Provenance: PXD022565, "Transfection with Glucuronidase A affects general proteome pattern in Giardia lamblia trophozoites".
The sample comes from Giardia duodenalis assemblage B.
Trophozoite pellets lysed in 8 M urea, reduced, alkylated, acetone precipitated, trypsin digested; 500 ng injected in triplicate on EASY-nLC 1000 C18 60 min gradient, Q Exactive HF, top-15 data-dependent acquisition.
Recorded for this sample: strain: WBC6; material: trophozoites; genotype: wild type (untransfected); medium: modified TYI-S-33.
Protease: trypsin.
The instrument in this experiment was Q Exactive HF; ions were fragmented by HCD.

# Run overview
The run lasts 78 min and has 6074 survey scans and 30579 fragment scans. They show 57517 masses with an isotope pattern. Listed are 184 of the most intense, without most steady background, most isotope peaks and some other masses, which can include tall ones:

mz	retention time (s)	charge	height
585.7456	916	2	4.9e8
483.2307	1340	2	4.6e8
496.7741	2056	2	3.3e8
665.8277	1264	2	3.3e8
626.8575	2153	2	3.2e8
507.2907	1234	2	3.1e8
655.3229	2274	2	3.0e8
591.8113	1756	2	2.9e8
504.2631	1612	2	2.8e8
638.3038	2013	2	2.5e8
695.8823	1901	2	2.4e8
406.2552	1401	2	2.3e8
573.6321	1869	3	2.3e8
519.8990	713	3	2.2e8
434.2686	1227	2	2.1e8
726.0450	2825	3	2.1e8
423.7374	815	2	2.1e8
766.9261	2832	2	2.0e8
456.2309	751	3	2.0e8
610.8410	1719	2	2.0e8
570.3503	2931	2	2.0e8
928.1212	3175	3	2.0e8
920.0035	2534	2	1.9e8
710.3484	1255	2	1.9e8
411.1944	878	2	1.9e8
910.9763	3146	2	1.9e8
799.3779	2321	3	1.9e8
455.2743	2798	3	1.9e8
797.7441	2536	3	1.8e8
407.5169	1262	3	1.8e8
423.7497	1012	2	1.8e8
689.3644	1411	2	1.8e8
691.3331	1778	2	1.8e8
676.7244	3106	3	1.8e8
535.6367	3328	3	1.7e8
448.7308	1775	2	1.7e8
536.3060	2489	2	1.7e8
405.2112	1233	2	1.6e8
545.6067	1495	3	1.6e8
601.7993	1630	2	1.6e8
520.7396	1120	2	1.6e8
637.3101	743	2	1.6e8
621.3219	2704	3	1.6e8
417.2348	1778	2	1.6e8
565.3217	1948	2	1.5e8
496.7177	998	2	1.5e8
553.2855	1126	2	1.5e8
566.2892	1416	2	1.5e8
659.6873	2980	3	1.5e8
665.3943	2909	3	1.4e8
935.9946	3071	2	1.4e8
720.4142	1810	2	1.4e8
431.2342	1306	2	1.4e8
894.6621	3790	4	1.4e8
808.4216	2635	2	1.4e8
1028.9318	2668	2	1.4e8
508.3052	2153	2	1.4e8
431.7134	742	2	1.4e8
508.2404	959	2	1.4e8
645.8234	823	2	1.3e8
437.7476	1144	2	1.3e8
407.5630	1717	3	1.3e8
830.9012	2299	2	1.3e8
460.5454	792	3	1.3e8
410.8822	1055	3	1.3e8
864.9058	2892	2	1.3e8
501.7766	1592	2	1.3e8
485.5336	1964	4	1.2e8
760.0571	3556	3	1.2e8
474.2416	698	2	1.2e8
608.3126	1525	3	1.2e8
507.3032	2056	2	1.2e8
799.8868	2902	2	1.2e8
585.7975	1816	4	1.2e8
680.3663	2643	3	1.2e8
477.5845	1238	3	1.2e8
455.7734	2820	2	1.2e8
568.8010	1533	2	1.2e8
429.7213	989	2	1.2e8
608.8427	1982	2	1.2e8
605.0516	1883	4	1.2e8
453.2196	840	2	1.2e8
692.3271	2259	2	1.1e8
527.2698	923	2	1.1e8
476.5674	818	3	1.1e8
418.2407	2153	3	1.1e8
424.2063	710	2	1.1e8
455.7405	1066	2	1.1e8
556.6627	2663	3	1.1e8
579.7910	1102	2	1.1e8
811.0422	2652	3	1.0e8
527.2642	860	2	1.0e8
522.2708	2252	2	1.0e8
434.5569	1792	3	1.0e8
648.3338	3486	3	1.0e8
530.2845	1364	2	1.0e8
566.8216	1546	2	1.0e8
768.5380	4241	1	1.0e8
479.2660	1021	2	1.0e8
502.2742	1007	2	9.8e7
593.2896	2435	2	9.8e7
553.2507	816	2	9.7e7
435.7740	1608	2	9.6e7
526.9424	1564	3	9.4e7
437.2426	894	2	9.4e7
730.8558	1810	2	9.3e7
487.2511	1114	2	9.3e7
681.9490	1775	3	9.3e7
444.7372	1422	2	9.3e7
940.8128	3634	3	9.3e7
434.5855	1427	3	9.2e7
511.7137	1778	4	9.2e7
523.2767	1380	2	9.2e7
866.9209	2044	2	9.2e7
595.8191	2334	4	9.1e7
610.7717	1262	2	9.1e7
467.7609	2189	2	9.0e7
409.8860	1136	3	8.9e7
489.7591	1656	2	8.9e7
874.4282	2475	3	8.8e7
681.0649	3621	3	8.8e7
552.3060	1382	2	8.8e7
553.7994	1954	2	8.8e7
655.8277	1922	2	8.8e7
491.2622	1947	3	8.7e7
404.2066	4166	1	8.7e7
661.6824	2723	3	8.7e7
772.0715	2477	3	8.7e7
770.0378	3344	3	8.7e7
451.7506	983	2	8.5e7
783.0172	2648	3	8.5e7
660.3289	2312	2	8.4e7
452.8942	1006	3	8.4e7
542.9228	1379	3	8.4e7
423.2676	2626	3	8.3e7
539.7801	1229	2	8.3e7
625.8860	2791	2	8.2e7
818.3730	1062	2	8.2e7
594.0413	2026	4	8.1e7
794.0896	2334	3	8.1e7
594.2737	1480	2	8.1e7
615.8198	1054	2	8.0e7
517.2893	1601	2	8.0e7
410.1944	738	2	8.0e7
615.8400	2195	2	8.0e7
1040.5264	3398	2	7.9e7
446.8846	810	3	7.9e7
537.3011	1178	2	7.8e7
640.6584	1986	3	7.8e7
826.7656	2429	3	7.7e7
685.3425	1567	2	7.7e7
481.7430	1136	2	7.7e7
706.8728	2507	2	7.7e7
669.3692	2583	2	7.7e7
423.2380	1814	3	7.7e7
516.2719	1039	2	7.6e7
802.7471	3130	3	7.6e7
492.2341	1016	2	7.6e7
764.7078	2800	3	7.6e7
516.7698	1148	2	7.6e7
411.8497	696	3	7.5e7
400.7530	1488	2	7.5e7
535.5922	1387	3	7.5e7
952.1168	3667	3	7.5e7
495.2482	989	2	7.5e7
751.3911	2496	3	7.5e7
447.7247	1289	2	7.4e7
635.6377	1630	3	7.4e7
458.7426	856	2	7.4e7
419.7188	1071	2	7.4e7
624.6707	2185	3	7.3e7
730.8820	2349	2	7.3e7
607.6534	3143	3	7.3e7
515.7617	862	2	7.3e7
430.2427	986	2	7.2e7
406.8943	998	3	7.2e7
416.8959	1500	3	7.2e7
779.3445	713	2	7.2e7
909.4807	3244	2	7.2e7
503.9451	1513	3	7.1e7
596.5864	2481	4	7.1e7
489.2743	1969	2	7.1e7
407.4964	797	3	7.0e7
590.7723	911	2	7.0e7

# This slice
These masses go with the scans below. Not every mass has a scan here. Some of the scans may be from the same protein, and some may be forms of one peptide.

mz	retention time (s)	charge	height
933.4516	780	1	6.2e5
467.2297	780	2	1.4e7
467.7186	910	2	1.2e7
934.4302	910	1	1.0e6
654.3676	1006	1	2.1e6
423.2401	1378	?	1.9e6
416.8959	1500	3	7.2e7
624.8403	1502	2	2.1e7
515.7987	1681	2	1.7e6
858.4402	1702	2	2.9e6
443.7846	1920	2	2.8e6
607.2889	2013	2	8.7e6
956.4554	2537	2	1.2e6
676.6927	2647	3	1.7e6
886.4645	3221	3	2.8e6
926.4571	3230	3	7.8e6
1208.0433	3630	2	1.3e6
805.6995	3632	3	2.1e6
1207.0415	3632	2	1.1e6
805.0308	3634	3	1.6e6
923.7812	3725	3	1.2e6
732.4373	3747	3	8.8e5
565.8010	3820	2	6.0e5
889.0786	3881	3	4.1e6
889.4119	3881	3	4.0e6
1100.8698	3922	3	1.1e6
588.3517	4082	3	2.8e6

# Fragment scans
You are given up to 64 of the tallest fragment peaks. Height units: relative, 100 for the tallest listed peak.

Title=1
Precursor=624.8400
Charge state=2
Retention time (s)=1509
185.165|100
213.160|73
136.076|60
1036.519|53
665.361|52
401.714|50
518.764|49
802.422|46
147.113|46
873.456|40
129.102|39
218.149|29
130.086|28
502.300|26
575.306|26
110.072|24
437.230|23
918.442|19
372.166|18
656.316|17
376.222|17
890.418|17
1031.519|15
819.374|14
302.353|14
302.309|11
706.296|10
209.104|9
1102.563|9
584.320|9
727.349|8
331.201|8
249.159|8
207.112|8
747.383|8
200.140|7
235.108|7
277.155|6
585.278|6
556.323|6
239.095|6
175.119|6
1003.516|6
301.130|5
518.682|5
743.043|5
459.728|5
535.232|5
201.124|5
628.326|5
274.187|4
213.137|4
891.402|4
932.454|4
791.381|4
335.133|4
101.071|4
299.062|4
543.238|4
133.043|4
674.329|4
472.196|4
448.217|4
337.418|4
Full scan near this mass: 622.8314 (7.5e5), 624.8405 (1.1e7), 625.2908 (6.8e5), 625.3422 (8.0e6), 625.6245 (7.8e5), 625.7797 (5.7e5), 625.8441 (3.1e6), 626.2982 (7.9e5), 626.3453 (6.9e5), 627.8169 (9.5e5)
Rank 1: VLYAHYGNLAK
Probability correct: 99%
Ions assigned: 110.07 [imm. H]; 129.10 [y1-H2O]; 130.09 [y1-NH3]; 136.08 [imm. Y]; 147.11 [y1]; 185.17 [a2]; 200.14 [y2-H2O]; 201.12 [y2-NH3]; 207.11 [int(YA-CO)]; 209.10 [int(AH)]; 213.16 [b2]; 218.15 [y2]; 235.11 [int(YA)]; 249.16 [int(LY-CO)]; 277.16 [int(LY)]; 301.13 [int(HY)]; 335.13 [int(YGN)]; 372.17 [int(YAH)]; 376.22 [b3]; 401.71 [y7++]; 437.23 [y8++]; 448.22 [int(YGNL)]; 459.73 [b8++]; 472.20 [int(HYGN)]; 502.30 [y5]; 518.76 [y9++]; 535.23 [int(YAHY)]; 556.32 [a5]; 575.31 [y10++]; 584.32 [b5]; 665.36 [y6]; 747.38 [b6]; 802.42 [y7]; 873.46 [y8]; 918.44 [b8]; 1031.52 [b9]; 1036.52 [y9]; 1102.56 [b10]

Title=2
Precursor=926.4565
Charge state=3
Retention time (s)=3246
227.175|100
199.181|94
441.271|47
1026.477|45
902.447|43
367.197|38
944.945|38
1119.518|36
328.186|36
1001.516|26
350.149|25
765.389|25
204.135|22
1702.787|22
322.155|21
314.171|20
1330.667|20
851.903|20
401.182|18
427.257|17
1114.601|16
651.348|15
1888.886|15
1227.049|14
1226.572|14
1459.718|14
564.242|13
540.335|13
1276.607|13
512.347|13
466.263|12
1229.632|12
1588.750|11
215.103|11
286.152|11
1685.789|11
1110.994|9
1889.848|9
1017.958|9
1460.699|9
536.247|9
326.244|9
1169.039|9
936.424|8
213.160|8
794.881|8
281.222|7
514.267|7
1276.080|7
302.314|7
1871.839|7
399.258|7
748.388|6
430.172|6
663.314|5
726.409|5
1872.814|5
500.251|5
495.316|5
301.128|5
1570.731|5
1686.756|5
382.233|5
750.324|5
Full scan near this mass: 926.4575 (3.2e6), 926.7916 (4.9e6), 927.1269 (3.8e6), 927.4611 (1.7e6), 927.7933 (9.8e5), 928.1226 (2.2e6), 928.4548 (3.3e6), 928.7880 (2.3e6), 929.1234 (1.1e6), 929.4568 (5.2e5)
Rank 1: LLVDVWYWNEETDIVHNGQVYGK
Probability correct: 99%
Ions assigned: 199.18 [a2]; 204.14 [y2]; 213.16 [int(LV)]; 215.10 [int(VD)]; 227.18 [b2]; 286.15 [int(VW)]; 301.13 [int(WN)]; 314.17 [int(VDV)]; 322.16 [int(WY-CO)]; 326.24 [b3]; 328.19 [int(LVD)]; 350.15 [int(WY)]; 367.20 [y3]; 401.18 [int(DVW)]; 427.26 [int(LVDV)]; 430.17 [int(WNE)]; 441.27 [b4]; 466.26 [y4]; 500.25 [int(VDVW)]; 512.35 [a5]; 540.34 [b5]; 564.24 [int(DVWY)]; 651.35 [y6]; 726.41 [b6]; 765.39 [y7]; 794.88 [y14++]; 851.90 [y15++]; 902.45 [y8]; 936.42 [y16-NH3++]; 944.95 [y16++]; 1001.52 [y9]; 1017.96 [y17-NH3++]; 1026.48 [y17++]; 1110.99 [y18-NH3++]; 1114.60 [y10]; 1119.52 [y18++]; 1169.04 [y19++]; 1226.57 [y20++]; 1229.63 [y11]; 1330.67 [y12]; 1459.72 [y13]; 1570.73 [y14-H2O]; 1588.75 [y14]; 1685.79 [y15-NH3]; 1702.79 [y15]; 1871.84 [y16-NH3]; 1888.89 [y16]

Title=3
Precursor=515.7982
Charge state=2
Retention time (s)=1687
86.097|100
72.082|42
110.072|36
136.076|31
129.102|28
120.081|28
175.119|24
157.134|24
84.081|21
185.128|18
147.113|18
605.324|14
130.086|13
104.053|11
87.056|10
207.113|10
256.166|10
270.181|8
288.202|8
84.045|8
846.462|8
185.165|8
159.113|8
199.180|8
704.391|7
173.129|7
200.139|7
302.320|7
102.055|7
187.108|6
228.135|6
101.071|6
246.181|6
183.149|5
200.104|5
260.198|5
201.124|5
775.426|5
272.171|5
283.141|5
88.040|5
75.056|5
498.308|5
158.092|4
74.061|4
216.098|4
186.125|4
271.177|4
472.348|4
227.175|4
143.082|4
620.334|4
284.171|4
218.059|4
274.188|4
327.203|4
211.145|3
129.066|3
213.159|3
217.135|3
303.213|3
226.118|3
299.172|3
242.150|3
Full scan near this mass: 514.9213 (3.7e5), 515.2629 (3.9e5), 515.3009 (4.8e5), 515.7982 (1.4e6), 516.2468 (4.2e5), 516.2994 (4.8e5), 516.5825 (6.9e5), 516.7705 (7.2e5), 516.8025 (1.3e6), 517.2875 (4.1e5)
Rank 1: ALAAVSTELR
Probability correct: 99%
Ions assigned: 72.08 [imm. V]; 74.06 [imm. T]; 84.05 [imm. E-H2O]; 86.10 [imm. L/I]; 102.06 [imm. E]; 157.13 [a2]; 158.09 [y1-NH3]; 175.12 [y1]; 185.13 [b2]; 242.15 [int(AAV)]; 256.17 [b3]; 271.18 [y2-NH3]; 288.20 [y2]; 327.20 [b4]; 605.32 [y5]; 704.39 [y6]; 775.43 [y7]; 846.46 [y8]

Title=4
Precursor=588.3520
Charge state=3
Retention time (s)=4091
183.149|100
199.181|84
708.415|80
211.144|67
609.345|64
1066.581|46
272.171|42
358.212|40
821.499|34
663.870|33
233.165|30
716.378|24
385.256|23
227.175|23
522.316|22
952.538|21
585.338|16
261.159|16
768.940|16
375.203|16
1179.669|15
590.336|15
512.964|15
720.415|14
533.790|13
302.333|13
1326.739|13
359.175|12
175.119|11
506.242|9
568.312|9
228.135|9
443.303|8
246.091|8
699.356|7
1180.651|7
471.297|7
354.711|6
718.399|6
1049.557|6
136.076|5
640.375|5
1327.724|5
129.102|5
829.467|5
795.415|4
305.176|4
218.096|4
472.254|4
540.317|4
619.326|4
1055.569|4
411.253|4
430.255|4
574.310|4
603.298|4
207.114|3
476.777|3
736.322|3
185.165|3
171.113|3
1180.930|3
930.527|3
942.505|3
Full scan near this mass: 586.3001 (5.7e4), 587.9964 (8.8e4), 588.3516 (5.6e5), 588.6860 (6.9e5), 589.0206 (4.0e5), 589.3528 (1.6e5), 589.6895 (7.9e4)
Rank 1: LLPLFINMIVSHLPR
Probability correct: 99%
Ions assigned: 175.12 [y1]; 183.15 [int(LP-CO)]; 199.18 [a2]; 211.14 [int(LP)]; 218.10 [int(NM-CO)]; 227.18 [b2]; 228.14 [int(IN)]; 233.17 [int(LF-CO)]; 246.09 [int(NM)]; 261.16 [int(LF)]; 272.17 [y2]; 305.18 [y5++]; 354.71 [y6++]; 358.21 [int(PLF)]; 359.18 [int(INM)]; 375.20 [int(FIN)]; 385.26 [y3]; 411.25 [y7++]; 471.30 [int(LPLF)]; 476.78 [y8++]; 506.24 [int(FINM)]; 512.96 [y13+++]; 522.32 [y4]; 533.79 [y9++]; 585.34 [int(PLFIN)]; 590.34 [y10++]; 609.35 [y5]; 663.87 [y11++]; 708.42 [y6]; 716.38 [int(PLFINM)]; 720.42 [y12++]; 768.94 [y13++]; 821.50 [y7]; 952.54 [y8]; 1049.56 [y9-NH3]; 1066.58 [y9]; 1179.67 [y10]; 1326.74 [y11]

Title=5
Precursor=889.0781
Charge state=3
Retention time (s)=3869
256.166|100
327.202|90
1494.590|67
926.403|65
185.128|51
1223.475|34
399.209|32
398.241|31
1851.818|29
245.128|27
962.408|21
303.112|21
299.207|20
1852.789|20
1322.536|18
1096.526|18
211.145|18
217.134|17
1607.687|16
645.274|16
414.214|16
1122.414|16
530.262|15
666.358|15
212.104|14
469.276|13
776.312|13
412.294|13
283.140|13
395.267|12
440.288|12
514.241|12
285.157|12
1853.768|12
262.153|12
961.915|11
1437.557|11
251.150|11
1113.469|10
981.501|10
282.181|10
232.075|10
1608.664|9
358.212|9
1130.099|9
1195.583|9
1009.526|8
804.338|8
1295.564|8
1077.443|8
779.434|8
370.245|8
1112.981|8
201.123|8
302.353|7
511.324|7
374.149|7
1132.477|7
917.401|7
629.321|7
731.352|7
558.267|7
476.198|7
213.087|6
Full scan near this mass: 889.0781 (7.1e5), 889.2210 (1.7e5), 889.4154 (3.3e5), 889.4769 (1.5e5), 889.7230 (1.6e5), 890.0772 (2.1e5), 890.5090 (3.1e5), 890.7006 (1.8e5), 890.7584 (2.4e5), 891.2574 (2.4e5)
Rank 1: ALAAIAAC[Carbamidomethyl]APFIGDVTC[Carbamidomethyl]WMMDHSR via the M+1 peak
Probability correct: 99%
Ions assigned: 185.13 [b2]; 201.12 [int(VT)]; 232.08 [int(AC[Carbamidomethyl])]; 245.13 [y2-NH3]; 256.17 [b3]; 262.15 [y2]; 299.21 [a4]; 303.11 [int(AAC[Carbamidomethyl])]; 327.20 [b4]; 358.21 [int(PFI)]; 374.15 [int(AAC[Carbamidomethyl]A)]; 399.21 [y3]; 412.29 [a5]; 440.29 [b5]; 476.20 [int(C[Carbamidomethyl]APF)]; 511.32 [b6]; 514.24 [y4]; 530.26 [int(PFIGD)]; 645.27 [y5]; 776.31 [y6]; 804.34 [y13++]; 917.40 [y15-H2O++]; 926.40 [y15++]; 961.92 [y16++]; 962.41 [y7]; 1077.44 [y18++]; 1112.98 [y19++]; 1122.41 [y8]; 1223.48 [y9]; 1322.54 [y10]; 1437.56 [y11]; 1494.59 [y12]; 1607.69 [y13]; 1851.82 [y15]

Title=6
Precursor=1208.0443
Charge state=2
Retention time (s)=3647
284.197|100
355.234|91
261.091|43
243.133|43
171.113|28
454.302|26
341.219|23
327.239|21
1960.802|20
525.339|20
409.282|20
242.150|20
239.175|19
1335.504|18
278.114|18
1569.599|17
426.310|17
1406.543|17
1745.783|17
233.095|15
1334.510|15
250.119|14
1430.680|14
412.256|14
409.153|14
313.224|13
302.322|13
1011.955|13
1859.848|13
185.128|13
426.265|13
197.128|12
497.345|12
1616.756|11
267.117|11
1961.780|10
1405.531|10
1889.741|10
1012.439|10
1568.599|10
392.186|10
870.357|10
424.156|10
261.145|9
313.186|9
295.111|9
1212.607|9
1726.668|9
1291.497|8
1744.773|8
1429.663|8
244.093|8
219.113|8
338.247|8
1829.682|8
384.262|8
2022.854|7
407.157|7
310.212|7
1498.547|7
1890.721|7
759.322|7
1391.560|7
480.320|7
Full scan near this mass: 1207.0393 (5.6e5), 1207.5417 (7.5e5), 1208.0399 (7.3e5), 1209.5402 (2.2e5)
Rank 1: GLLAVAYC[Carbamidomethyl]NLHGC[Carbamidomethyl]WEN[Deamidated]YMEL via the M+1 peak
Probability correct: 75%
Not ruled out: GLLAVAYC[Carbamidomethyl]N[Deamidated]LHGC[Carbamidomethyl]WENYMEL via the M+1 peak, 15%
Ions assigned for the leading candidate: 171.11 [b2]; 185.13 [int(LA)]; 233.10 [int(ME-CO)]; 242.15 [int(AVA)]; 243.13 [y2-H2O]; 261.09 [int(ME)]; 261.15 [y2]; 267.12 [int(YM-CO)]; 284.20 [b3]; 295.11 [int(YM)]; 327.24 [a4]; 355.23 [b4]; 392.19 [y3]; 424.16 [int(YME)]; 426.31 [a5]; 454.30 [b5]; 497.35 [a6]; 525.34 [b6]; 1011.96 [b17++]; 1212.61 [b11]; 1429.66 [b13]; 1726.67 [y13]; 1744.77 [b15]; 1745.78 [b15 iso1]; 1859.85 [b16]; 1889.74 [y14]; 1960.80 [y15]; 2022.85 [b17]

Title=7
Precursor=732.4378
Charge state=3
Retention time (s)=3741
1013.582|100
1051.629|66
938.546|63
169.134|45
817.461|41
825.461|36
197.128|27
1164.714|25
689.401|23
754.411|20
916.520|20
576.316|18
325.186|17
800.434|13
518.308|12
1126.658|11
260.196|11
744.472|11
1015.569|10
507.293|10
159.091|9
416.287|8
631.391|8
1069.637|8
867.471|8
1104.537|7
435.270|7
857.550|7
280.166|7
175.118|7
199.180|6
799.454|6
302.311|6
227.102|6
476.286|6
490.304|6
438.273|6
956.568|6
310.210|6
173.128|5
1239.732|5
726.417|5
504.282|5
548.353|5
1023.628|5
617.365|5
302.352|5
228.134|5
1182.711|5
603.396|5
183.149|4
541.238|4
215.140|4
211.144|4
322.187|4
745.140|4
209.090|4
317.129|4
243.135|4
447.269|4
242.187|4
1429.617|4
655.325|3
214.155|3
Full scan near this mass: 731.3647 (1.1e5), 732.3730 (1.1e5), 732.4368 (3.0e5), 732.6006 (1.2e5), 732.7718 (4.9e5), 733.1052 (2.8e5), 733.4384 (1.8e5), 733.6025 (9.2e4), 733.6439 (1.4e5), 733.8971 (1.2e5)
Rank 1: EPVPVLHALLLPVQLC[Carbamidomethyl]GVLK
Probability correct: 99%
Ions assigned: 169.13 [int(PV-CO)]; 183.15 [int(LP-CO)]; 197.13 [int(PV)]; 209.09 [b2-H2O]; 211.14 [int(LP)]; 227.10 [b2]; 228.13 [int(VQ)]; 242.19 [y2-H2O]; 260.20 [y2]; 310.21 [int(PVL)]; 317.13 [int(C[Carbamidomethyl]GV)]; 322.19 [int(LHA)]; 325.19 [int(PVQ)]; 416.29 [y4]; 435.27 [int(LHAL)]; 438.27 [int(LPVQ)]; 447.27 [int(PVLH)]; 504.28 [b5-H2O]; 507.29 [y9++]; 518.31 [int(PVLHA)]; 576.32 [y5]; 617.37 [b6-H2O]; 631.39 [b12-H2O++]; 655.33 [int(PVQLC[Carbamidomethyl]G)]; 689.40 [y6]; 800.43 [y7-NH3]; 817.46 [y7]; 825.46 [b8-H2O]; 916.52 [y8]; 938.55 [b9-H2O]; 956.57 [b9]; 1013.58 [y9]; 1051.63 [b10-H2O]; 1069.64 [b10]; 1126.66 [y10]; 1164.71 [b11-H2O]; 1182.71 [b11]; 1239.73 [y11]

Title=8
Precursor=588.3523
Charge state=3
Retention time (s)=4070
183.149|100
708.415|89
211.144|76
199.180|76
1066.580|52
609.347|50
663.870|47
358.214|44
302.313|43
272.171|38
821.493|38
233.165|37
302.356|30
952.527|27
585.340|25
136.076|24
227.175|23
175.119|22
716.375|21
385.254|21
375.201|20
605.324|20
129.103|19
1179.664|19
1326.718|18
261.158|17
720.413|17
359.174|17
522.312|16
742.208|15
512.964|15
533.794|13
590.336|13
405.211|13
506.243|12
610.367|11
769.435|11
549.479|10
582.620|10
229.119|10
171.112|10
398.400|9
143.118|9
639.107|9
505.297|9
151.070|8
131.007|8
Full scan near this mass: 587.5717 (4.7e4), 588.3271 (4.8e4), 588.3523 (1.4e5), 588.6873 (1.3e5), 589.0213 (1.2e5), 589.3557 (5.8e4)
Same precursor as scan 4 and at about the same time. Recurring here: scan 4's y9, y9++, y10, y10++, y11, y11++, y12++ and y13+++.
Rank 1: LLPLFINMIVSHLPR
Probability correct: 99%
Ions assigned: 175.12 [y1]; 183.15 [int(LP-CO)]; 199.18 [a2]; 211.14 [int(LP)]; 227.18 [b2]; 233.17 [int(LF-CO)]; 261.16 [int(LF)]; 272.17 [y2]; 358.21 [int(PLF)]; 359.17 [int(INM)]; 375.20 [int(FIN)]; 385.25 [y3]; 506.24 [int(FINM)]; 512.96 [y13+++]; 522.31 [y4]; 533.79 [y9++]; 585.34 [int(PLFIN)]; 590.34 [y10++]; 609.35 [y5]; 663.87 [y11++]; 708.42 [y6]; 716.38 [int(PLFINM)]; 720.41 [y12++]; 821.49 [y7]; 952.53 [y8]; 1066.58 [y9]; 1179.66 [y10]; 1326.72 [y11]

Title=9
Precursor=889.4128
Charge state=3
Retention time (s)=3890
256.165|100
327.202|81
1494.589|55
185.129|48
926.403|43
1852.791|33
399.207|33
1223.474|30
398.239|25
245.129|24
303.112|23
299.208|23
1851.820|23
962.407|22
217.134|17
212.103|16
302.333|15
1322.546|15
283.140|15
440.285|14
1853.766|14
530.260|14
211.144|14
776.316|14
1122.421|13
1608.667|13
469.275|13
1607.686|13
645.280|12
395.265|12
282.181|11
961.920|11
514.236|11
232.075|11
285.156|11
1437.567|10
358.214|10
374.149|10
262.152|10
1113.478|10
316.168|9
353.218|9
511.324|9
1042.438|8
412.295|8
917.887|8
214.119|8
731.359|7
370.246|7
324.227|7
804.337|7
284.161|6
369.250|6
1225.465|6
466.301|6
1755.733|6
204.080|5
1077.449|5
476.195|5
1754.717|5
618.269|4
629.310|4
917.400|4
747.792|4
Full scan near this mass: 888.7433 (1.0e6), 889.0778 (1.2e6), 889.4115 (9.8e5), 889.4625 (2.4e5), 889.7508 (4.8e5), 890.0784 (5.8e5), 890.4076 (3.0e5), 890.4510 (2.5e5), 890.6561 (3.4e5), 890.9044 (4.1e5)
Rank 1: ALAAIAAC[Carbamidomethyl]APFIGDVTC[Carbamidomethyl]WMMDHSR via the M+2 peak
Probability correct: 99%
Ions assigned: 185.13 [b2]; 204.08 [int(AC[Carbamidomethyl]-CO)]; 232.08 [int(AC[Carbamidomethyl])]; 245.13 [y2-NH3]; 256.17 [b3]; 262.15 [y2]; 299.21 [a4]; 303.11 [int(AAC[Carbamidomethyl])]; 316.17 [int(APF)]; 327.20 [b4]; 358.21 [int(PFI)]; 369.25 [int(LAAI)]; 374.15 [int(AAC[Carbamidomethyl]A)]; 399.21 [y3]; 440.29 [b5]; 476.20 [int(C[Carbamidomethyl]APF)]; 511.32 [b6]; 514.24 [y4]; 530.26 [int(PFIGD)]; 645.28 [y5]; 747.79 [y12++]; 776.32 [y6]; 804.34 [y13++]; 917.40 [y15-H2O++]; 917.89 [y15-NH3++]; 926.40 [y15++]; 961.92 [y16++]; 962.41 [y7]; 1077.45 [y18++]; 1122.42 [y8]; 1223.47 [y9]; 1322.55 [y10]; 1437.57 [y11]; 1494.59 [y12]; 1607.69 [y13]; 1754.72 [y14]; 1755.73 [y14 iso1]; 1851.82 [y15]

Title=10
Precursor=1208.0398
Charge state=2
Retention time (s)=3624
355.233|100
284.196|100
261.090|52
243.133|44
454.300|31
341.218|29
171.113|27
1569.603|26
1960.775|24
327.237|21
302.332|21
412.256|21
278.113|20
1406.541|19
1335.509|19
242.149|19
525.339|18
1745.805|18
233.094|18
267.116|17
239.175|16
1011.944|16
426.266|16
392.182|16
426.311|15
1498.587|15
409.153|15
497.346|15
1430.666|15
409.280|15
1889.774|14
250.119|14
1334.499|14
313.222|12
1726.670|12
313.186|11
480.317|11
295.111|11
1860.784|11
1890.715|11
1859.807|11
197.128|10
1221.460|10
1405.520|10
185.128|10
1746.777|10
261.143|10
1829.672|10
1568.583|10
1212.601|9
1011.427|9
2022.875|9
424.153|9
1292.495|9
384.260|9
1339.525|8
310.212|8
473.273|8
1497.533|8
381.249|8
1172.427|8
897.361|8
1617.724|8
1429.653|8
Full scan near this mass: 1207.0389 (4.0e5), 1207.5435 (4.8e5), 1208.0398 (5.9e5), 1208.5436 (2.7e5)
Rank 1: GLLAVAYC[Carbamidomethyl]NLHGC[Carbamidomethyl]WEN[Deamidated]YMEL via the M+1 peak
Probability correct: 65%
Not ruled out: GLLAVAYC[Carbamidomethyl]N[Deamidated]LHGC[Carbamidomethyl]WENYMEL via the M+1 peak, 25%
Ions assigned for the leading candidate: 171.11 [b2]; 242.15 [int(AVA)]; 243.13 [y2-H2O]; 261.14 [y2]; 284.20 [b3]; 327.24 [a4]; 355.23 [b4]; 392.18 [y3]; 424.15 [int(YME)]; 454.30 [b5]; 497.35 [a6]; 525.34 [b6]; 1011.94 [b17++]; 1212.60 [b11]; 1339.53 [y10]; 1429.65 [b13]; 1430.67 [b13 iso1]; 1726.67 [y13]; 1859.81 [b16]; 1960.78 [y15]; 2022.88 [b17]

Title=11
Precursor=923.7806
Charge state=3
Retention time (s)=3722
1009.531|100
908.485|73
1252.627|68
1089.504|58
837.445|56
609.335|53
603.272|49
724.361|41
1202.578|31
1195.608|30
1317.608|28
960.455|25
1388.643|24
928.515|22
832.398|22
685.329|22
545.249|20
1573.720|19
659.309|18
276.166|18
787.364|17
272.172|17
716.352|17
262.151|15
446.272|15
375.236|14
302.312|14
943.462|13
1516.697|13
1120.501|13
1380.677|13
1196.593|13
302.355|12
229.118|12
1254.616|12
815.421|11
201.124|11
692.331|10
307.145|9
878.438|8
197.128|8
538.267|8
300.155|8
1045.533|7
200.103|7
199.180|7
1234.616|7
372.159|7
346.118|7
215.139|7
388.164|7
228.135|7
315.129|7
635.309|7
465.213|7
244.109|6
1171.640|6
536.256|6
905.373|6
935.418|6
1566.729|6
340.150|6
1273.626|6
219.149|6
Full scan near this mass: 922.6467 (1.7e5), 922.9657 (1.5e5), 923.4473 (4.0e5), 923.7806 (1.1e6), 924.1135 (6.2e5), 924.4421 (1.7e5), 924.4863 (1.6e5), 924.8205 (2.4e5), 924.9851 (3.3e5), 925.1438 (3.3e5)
Rank 1: ALTDHFFQEIDAQGWTALDYAVTR via the M+1 peak
Probability correct: 99%
Ions assigned: 197.13 [int(LT-H2O)]; 200.10 [int(AQ)]; 201.12 [int(VT)]; 215.14 [int(LT)]; 229.12 [int(ID)]; 244.11 [int(GW)]; 276.17 [y2]; 300.16 [int(IDA)]; 315.13 [int(DAQ)]; 375.24 [y3]; 446.27 [y4]; 538.27 [b5]; 545.25 [b9++]; 609.34 [y5]; 659.31 [b11++]; 685.33 [b6]; 724.36 [y6]; 787.36 [b14++]; 832.40 [b7]; 837.45 [y7]; 908.49 [y8]; 960.46 [b8]; 1009.53 [y9]; 1089.50 [b9]; 1195.61 [y10]; 1202.58 [b10]; 1234.62 [y11-H2O]; 1252.63 [y11]; 1317.61 [b11]; 1380.68 [y12]; 1388.64 [b12]; 1516.70 [b13]; 1573.72 [b14]

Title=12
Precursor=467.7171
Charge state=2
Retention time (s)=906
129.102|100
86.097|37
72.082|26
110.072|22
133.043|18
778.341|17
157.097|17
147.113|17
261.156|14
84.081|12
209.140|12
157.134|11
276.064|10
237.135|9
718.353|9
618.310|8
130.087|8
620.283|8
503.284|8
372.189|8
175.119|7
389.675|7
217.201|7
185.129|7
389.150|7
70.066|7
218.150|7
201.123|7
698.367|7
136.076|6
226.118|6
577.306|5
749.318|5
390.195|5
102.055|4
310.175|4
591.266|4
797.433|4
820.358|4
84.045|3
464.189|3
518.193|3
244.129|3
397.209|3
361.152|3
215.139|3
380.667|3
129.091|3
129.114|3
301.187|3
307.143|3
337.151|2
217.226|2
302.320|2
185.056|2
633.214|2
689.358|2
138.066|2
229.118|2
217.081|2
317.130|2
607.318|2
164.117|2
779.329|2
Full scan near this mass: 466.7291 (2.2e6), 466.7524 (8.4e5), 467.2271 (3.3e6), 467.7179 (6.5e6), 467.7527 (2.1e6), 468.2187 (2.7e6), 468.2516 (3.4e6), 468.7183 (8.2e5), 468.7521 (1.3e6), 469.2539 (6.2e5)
Rank 1: GVC[Carbamidomethyl]DIENK
Probability correct: 99%
Ions assigned: 72.08 [imm. V]; 84.05 [imm. E-H2O]; 84.08 [imm. K-NH3]; 86.10 [imm. L/I]; 102.06 [imm. E]; 129.10 [a2]; 130.09 [y1-NH3]; 133.04 [imm. C(cam)]; 147.11 [y1]; 157.10 [b2]; 201.12 [int(DI-CO)]; 229.12 [int(DI)]; 244.13 [y2-NH3]; 261.16 [y2]; 276.06 [int(C[Carbamidomethyl]D)]; 317.13 [b3]; 372.19 [y3-H2O]; 380.67 [y6-H2O++]; 389.15 [int(C[Carbamidomethyl]DI)]; 389.68 [y6++]; 390.20 [y3]; 503.28 [y4]; 518.19 [int(C[Carbamidomethyl]DIE)]; 618.31 [y5]; 778.34 [y6]

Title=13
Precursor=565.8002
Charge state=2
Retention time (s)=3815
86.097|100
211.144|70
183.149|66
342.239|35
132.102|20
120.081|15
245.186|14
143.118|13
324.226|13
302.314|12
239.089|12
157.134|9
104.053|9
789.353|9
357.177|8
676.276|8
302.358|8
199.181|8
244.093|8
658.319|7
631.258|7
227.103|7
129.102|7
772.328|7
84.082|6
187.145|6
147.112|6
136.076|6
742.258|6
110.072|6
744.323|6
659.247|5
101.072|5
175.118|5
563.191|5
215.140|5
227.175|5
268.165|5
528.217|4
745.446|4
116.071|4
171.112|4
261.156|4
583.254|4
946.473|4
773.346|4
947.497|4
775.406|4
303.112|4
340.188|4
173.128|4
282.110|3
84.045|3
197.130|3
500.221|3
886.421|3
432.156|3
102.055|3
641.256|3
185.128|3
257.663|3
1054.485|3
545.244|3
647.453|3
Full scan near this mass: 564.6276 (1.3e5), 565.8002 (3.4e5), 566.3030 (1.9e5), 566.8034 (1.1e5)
Rank 1: MGMNELLPLL
Probability correct: 99%
Ions assigned: 84.05 [imm. E-H2O]; 86.10 [imm. L/I]; 102.06 [imm. E]; 104.05 [imm. M]; 132.10 [y1]; 227.18 [y2-H2O]; 245.19 [y2]; 303.11 [int(GMN)]; 324.23 [y3-H2O]; 342.24 [y3]; 357.18 [int(NEL)]; 432.16 [int(GMNE)]; 563.19 [b5]; 659.25 [b6-NH3]; 676.28 [b6]; 772.33 [b7-NH3]; 789.35 [b7]; 886.42 [b8]

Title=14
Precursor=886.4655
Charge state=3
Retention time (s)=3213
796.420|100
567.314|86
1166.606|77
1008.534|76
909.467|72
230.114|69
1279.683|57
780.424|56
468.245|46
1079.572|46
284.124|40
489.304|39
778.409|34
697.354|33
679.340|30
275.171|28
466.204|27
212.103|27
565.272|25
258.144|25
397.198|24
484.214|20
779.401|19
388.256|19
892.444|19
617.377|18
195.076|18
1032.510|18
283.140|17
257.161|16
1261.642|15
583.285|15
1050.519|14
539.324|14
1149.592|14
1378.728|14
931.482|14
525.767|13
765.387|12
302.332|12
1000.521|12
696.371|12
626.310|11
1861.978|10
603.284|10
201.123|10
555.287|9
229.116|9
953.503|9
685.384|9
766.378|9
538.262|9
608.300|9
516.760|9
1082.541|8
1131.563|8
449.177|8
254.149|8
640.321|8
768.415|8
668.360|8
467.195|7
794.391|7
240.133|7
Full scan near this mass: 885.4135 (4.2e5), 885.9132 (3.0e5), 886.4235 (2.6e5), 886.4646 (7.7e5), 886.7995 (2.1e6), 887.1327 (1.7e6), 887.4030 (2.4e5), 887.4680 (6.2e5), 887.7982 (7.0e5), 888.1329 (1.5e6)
Rank 1: TQPGELAVPNANSVLSAVEYQTIQK
Probability correct: 99%
Ions assigned: 201.12 [int(LS)]; 212.10 [b2-H2O]; 229.12 [int(VE)]; 230.11 [b2]; 257.16 [y2-H2O]; 258.14 [y2-NH3]; 275.17 [y2]; 283.14 [int(QPG)]; 284.12 [int(PGE)]; 388.26 [y3]; 468.25 [int(PGELA)]; 484.21 [int(PNANS)]; 489.30 [y4]; 567.31 [int(PGELAV)]; 583.29 [int(PNANSV)]; 608.30 [b6-H2O]; 626.31 [b6]; 679.34 [b7-H2O]; 697.35 [b7]; 778.41 [b8-H2O]; 779.40 [b8-NH3]; 780.42 [y6]; 796.42 [b8]; 892.44 [y7-NH3]; 909.47 [y7]; 931.48 [y17++]; 1008.53 [y8]; 1079.57 [y9]; 1166.61 [y10]; 1279.68 [y11]; 1861.98 [y17]

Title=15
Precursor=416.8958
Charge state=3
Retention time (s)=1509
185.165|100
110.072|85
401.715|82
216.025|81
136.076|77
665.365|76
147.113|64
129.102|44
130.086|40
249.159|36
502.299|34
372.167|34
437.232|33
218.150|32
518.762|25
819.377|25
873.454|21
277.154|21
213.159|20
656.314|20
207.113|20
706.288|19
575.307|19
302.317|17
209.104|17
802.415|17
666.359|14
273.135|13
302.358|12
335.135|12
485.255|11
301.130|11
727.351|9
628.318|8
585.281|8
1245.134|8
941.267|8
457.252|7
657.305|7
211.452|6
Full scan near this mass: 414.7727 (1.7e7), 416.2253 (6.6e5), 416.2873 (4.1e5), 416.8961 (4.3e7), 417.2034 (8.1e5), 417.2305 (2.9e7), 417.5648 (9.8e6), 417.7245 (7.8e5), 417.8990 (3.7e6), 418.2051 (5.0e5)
The same neutral mass as scan 1, at another charge and at about the same time. The peaks in common include scan 1's y5, y6, y7, y7++, y8, y8++, y9++ and y10++.
Rank 1: VLYAHYGNLAK
Probability correct: 99%
Ions assigned: 110.07 [imm. H]; 129.10 [y1-H2O]; 130.09 [y1-NH3]; 136.08 [imm. Y]; 147.11 [y1]; 185.17 [a2]; 209.10 [int(AH)]; 213.16 [b2]; 218.15 [y2]; 249.16 [int(LY-CO)]; 273.14 [int(HY-CO)]; 277.15 [int(LY)]; 301.13 [int(HY)]; 335.14 [int(YGN)]; 372.17 [int(YAH)]; 401.72 [y7++]; 437.23 [y8++]; 502.30 [y5]; 518.76 [y9++]; 575.31 [y10++]; 665.37 [y6]; 802.42 [y7]; 873.45 [y8]

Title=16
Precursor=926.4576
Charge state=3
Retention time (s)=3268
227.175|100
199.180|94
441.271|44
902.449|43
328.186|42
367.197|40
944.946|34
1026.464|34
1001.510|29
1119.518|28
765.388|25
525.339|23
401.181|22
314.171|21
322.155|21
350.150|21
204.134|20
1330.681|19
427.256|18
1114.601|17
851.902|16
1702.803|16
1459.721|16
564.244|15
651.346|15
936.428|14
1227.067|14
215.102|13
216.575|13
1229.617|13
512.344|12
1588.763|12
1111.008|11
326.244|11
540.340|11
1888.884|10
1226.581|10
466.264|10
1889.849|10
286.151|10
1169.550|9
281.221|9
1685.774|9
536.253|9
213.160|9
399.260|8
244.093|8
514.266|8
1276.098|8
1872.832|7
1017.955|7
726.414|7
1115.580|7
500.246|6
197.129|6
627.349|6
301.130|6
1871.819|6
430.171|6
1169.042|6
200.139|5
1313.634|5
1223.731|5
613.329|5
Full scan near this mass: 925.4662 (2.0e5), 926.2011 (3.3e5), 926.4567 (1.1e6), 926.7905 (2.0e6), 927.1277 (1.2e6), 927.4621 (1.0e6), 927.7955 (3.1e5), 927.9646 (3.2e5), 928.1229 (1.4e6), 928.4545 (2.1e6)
The same precursor as scan 2 and at about the same time. Recurring here: scan 2's y13, y14, y15, y15++, y16, y16++, y18++ and y19++.
Rank 1: LLVDVWYWNEETDIVHNGQVYGK
Probability correct: 99%
Ions assigned: 199.18 [a2]; 204.13 [y2]; 213.16 [int(LV)]; 215.10 [int(VD)]; 227.18 [b2]; 244.09 [int(NE)]; 301.13 [int(WN)]; 314.17 [int(VDV)]; 322.16 [int(WY-CO)]; 326.24 [b3]; 328.19 [int(LVD)]; 350.15 [int(WY)]; 367.20 [y3]; 401.18 [int(DVW)]; 427.26 [int(LVDV)]; 430.17 [int(WNE)]; 441.27 [b4]; 466.26 [y4]; 512.34 [a5]; 540.34 [b5]; 564.24 [int(DVWY)]; 651.35 [y6]; 726.41 [b6]; 765.39 [y7]; 851.90 [y15++]; 902.45 [y8]; 936.43 [y16-NH3++]; 944.95 [y16++]; 1001.51 [y9]; 1017.96 [y17-NH3++]; 1111.01 [y18-NH3++]; 1114.60 [y10]; 1119.52 [y18++]; 1169.04 [y19++]; 1169.55 [y19++ iso1]; 1229.62 [y11]; 1276.10 [y21++]; 1330.68 [y12]; 1459.72 [y13]; 1588.76 [y14]; 1685.77 [y15-NH3]; 1702.80 [y15]; 1888.88 [y16]

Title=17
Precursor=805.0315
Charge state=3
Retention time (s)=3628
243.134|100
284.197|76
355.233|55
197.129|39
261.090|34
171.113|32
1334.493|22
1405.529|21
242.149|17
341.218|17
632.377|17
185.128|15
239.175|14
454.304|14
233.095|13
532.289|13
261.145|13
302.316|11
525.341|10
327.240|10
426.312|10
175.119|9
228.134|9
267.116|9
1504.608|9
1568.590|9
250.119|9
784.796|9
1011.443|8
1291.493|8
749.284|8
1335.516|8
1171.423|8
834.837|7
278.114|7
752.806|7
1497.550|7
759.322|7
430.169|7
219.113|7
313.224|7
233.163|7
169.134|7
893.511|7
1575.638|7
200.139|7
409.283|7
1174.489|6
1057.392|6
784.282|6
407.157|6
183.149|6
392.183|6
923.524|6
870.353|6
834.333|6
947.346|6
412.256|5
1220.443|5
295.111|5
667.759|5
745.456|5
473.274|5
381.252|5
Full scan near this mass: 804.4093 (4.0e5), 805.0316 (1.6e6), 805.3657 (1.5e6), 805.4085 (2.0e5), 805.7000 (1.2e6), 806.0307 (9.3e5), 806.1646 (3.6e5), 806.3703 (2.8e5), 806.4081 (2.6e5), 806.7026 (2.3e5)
Rank 1: GLLAVAYC[Carbamidomethyl]NLHGC[Carbamidomethyl]WENYMEL
Probability correct: 90%
Ions assigned: 171.11 [b2]; 242.15 [int(AVA)]; 243.13 [y2-H2O]; 261.15 [y2]; 284.20 [b3]; 327.24 [a4]; 355.23 [b4]; 392.18 [y3]; 407.16 [int(ENY)]; 430.17 [int(WEN)]; 454.30 [b5]; 525.34 [b6]; 1011.44 [b17++]

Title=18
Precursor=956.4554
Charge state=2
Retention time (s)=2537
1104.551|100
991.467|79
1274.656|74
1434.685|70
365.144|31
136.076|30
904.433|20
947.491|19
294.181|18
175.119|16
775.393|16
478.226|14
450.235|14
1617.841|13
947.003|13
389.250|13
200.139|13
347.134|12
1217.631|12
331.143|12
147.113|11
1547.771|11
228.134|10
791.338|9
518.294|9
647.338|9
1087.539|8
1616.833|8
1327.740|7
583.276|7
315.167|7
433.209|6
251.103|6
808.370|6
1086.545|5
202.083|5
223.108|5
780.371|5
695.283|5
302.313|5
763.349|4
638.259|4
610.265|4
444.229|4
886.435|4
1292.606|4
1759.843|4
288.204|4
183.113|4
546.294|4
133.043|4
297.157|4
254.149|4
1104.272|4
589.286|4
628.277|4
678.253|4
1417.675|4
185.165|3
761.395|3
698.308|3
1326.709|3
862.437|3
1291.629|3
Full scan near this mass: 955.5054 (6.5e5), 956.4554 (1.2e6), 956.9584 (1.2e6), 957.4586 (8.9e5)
Rank 1: YSNLC[Carbamidomethyl]GILSEQEETIR
Probability correct: 99%
Ions assigned: 133.04 [imm. C(cam)]; 136.08 [imm. Y]; 175.12 [y1]; 200.14 [int(NL-CO)]; 202.08 [int(SN)]; 223.11 [a2]; 228.13 [int(NL)]; 251.10 [b2]; 288.20 [y2]; 297.16 [int(SNL-H2O)]; 315.17 [int(SNL)]; 331.14 [int(LC[Carbamidomethyl]G)]; 347.13 [b3-H2O]; 365.14 [b3]; 389.25 [y3]; 444.23 [int(LC[Carbamidomethyl]GI)]; 450.24 [a4]; 478.23 [b4]; 518.29 [y4]; 610.27 [a5]; 638.26 [b5]; 647.34 [y5]; 678.25 [b6-NH3]; 695.28 [b6]; 775.39 [y6]; 780.37 [a7]; 791.34 [b7-NH3]; 808.37 [b7]; 886.44 [y7-H2O]; 904.43 [y7]; 991.47 [y8]; 1086.55 [y9-H2O]; 1104.55 [y9]; 1217.63 [y10]; 1274.66 [y11]; 1417.68 [y12-NH3]; 1434.69 [y12]; 1547.77 [y13]

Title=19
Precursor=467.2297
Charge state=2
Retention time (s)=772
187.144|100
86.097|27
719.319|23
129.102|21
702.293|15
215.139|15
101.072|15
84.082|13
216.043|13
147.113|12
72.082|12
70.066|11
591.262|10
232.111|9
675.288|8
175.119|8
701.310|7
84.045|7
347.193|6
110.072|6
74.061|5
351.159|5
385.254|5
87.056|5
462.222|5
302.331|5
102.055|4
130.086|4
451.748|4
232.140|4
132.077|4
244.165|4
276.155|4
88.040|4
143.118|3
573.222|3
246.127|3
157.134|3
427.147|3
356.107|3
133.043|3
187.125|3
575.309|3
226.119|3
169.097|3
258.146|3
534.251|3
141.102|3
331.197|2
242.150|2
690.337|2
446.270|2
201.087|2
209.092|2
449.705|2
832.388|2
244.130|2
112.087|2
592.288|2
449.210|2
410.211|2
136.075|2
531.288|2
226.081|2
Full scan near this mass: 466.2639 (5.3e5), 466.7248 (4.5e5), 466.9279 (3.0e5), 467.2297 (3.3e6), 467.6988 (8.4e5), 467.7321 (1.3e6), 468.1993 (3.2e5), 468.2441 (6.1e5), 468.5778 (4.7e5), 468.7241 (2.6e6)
Rank 1: TLQEDAEK
Probability correct: 99%
Ions assigned: 74.06 [a1]; 84.05 [imm. E-H2O]; 84.08 [imm. K-NH3]; 86.10 [imm. L/I]; 88.04 [imm. D]; 101.07 [imm. Q]; 102.06 [imm. E]; 129.10 [y1-H2O]; 130.09 [y1-NH3]; 147.11 [y1]; 187.14 [a2]; 201.09 [int(AE)]; 215.14 [b2]; 242.15 [int(LQ)]; 258.15 [y2-H2O]; 276.16 [y2]; 347.19 [y3]; 351.16 [y6-H2O++]; 462.22 [y4]; 591.26 [y5]; 701.31 [y6-H2O]; 702.29 [y6-NH3]; 719.32 [y6]

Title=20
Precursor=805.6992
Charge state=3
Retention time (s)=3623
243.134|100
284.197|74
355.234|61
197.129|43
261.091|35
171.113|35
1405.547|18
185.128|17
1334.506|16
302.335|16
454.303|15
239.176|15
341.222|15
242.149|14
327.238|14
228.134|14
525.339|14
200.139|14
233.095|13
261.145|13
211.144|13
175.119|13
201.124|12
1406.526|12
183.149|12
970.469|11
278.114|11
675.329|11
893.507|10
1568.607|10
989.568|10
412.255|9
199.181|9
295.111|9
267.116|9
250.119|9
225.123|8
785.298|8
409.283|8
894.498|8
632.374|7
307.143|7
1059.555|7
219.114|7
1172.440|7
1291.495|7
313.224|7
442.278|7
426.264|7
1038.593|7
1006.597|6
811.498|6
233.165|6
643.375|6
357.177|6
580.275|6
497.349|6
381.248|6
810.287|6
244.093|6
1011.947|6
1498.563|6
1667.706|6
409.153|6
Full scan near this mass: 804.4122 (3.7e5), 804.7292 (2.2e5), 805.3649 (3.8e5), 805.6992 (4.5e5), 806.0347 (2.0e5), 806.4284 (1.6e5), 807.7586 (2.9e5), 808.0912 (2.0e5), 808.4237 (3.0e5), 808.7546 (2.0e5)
Rank 1: GLLAVAYC[Carbamidomethyl]NLHGC[Carbamidomethyl]WENYMEL via the M+2 peak
Probability correct: 75%
Not ruled out: GLLAVAYC[Carbamidomethyl]N[Deamidated]LHGC[Carbamidomethyl]WENYMEL via the M+1 peak, 5%; GLLAVAYC[Carbamidomethyl]NLHGC[Carbamidomethyl]WEN[Deamidated]YMEL via the M+1 peak, 5%
The 1 Da shift has two readings: isotope or deamidation.
Ions assigned for the leading candidate: 171.11 [b2]; 242.15 [int(AVA)]; 243.13 [y2-H2O]; 261.15 [y2]; 284.20 [b3]; 327.24 [a4]; 355.23 [b4]; 409.15 [int(NYM)]; 454.30 [b5]; 525.34 [b6]

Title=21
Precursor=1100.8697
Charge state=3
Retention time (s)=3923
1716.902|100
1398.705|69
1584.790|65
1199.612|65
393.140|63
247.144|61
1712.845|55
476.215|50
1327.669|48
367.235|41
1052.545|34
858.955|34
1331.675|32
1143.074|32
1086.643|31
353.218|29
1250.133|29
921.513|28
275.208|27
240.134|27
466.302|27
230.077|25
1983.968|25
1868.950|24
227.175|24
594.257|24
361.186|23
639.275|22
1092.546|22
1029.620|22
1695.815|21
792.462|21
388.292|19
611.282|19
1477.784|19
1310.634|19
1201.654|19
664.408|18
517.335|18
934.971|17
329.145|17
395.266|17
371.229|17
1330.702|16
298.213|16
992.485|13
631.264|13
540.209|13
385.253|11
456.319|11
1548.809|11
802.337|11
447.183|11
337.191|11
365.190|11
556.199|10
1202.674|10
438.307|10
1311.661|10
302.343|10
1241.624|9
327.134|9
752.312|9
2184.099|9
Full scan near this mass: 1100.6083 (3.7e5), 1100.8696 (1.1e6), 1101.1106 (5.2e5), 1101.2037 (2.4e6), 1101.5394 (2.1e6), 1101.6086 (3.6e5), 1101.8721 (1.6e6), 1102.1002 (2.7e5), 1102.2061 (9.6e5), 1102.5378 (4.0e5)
Rank 1: FVNDYYTLTSIDGVQWAQFMEQFEIKK
Probability correct: 99%
Ions assigned: 230.08 [int(ND)]; 247.14 [b2]; 275.21 [y2]; 327.13 [int(YY)]; 329.15 [int(VND)]; 353.22 [int(EIK-H2O)]; 361.19 [b3]; 371.23 [int(EIK)]; 388.29 [y3]; 393.14 [int(NDY)]; 476.22 [b4]; 517.34 [y4]; 611.28 [a5]; 639.28 [b5]; 664.41 [y5]; 792.46 [y6]; 802.34 [b6]; 921.51 [y7]; 934.97 [y15++]; 992.49 [y16++]; 1052.55 [y8]; 1092.55 [y18++]; 1143.07 [y19++]; 1199.61 [y9]; 1241.62 [y21-NH3++]; 1250.13 [y21++]; 1310.63 [y10-NH3]; 1327.67 [y10]; 1331.68 [y22++]; 1398.71 [y11]; 1584.79 [y12]; 1695.82 [y13-NH3]; 1712.85 [y13]; 1868.95 [y15]; 1983.97 [y16]; 2184.10 [y18]

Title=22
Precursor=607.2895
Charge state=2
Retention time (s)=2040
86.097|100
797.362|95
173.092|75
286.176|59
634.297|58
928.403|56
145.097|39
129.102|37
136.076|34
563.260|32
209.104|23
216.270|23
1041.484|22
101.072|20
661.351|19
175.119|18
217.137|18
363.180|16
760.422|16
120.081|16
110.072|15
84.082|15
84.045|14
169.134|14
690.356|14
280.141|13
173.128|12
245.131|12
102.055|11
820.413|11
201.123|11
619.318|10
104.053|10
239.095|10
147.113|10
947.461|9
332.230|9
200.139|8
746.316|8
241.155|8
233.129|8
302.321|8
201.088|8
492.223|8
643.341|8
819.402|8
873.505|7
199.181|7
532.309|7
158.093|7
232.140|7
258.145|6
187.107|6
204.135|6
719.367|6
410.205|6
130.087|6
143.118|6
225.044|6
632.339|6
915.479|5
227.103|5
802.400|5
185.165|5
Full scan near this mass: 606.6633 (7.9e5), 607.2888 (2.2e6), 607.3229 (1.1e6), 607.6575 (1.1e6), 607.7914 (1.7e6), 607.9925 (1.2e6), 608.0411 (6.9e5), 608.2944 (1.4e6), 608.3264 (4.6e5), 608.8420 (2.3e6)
Rank 1: TALMYAAEMGR
Probability correct: 99%
Ions assigned: 84.05 [imm. E-H2O]; 86.10 [imm. L/I]; 102.06 [imm. E]; 104.05 [imm. M]; 136.08 [imm. Y]; 145.10 [a2]; 158.09 [y1-NH3]; 173.09 [b2]; 175.12 [y1]; 201.09 [int(AE)]; 217.14 [int(LM-CO)]; 232.14 [y2]; 245.13 [int(LM)]; 286.18 [b3]; 363.18 [y3]; 492.22 [y4]; 563.26 [y5]; 634.30 [y6]; 797.36 [y7]; 928.40 [y8]; 1041.48 [y9]

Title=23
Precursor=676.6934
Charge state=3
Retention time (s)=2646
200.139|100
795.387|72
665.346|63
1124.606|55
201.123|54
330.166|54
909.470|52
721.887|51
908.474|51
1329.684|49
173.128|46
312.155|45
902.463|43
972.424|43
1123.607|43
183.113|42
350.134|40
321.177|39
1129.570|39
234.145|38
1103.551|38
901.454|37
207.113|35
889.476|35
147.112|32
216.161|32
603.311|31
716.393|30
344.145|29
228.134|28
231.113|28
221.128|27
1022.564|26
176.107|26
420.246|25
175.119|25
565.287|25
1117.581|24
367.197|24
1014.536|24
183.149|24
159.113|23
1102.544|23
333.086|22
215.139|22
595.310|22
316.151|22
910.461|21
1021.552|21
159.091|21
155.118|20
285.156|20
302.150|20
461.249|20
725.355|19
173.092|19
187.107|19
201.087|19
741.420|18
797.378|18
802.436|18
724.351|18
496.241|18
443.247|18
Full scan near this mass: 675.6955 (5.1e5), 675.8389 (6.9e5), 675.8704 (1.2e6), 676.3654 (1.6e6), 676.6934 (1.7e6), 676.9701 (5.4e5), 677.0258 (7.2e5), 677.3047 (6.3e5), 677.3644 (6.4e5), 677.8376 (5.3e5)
Rank 1: VSNNGLISLDIC[Carbamidomethyl]HAIVSSK via the M+1 peak
Probability correct: 95%
Ions assigned: 147.11 [y1]; 159.11 [a2]; 187.11 [b2]; 234.15 [y2]; 285.16 [int(NGL)]; 316.15 [int(SLD)]; 321.18 [y3]; 420.25 [y4]; 565.29 [y10++]; 665.35 [y12++]; 721.89 [y13++]; 741.42 [y7]; 901.45 [y8]; 902.46 [y8 iso1]; 1014.54 [y9]; 1129.57 [y10]; 1329.68 [y12]

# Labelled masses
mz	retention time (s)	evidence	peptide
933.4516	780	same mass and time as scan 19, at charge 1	TLQEDAEK
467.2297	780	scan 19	TLQEDAEK
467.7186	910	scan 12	GVC[Carbamidomethyl]DIENK
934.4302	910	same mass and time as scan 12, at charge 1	GVC[Carbamidomethyl]DIENK
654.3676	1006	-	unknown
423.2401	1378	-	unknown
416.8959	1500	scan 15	VLYAHYGNLAK
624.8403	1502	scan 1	VLYAHYGNLAK
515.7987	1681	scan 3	ALAAVSTELR
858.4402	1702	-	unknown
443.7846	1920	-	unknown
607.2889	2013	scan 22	TALMYAAEMGR
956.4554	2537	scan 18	YSNLC[Carbamidomethyl]GILSEQEETIR
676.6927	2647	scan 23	VSNNGLISLDIC[Carbamidomethyl]HAIVSSK via the M+1 peak
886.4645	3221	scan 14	TQPGELAVPNANSVLSAVEYQTIQK
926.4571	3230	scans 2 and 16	LLVDVWYWNEETDIVHNGQVYGK
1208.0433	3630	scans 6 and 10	GLLAVAYC[Carbamidomethyl]NLHGC[Carbamidomethyl]WEN[Deamidated]YMEL via the M+1 peak (uncertain)
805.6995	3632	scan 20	GLLAVAYC[Carbamidomethyl]NLHGC[Carbamidomethyl]WENYMEL via the M+2 peak (uncertain)
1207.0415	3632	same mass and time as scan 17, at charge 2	GLLAVAYC[Carbamidomethyl]NLHGC[Carbamidomethyl]WENYMEL
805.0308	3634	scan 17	GLLAVAYC[Carbamidomethyl]NLHGC[Carbamidomethyl]WENYMEL
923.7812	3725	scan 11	ALTDHFFQEIDAQGWTALDYAVTR via the M+1 peak
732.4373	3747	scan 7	EPVPVLHALLLPVQLC[Carbamidomethyl]GVLK
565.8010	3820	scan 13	MGMNELLPLL
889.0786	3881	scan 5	ALAAIAAC[Carbamidomethyl]APFIGDVTC[Carbamidomethyl]WMMDHSR via the M+1 peak
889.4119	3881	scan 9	ALAAIAAC[Carbamidomethyl]APFIGDVTC[Carbamidomethyl]WMMDHSR via the M+2 peak
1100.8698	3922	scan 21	FVNDYYTLTSIDGVQWAQFMEQFEIKK
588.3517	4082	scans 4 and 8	LLPLFINMIVSHLPR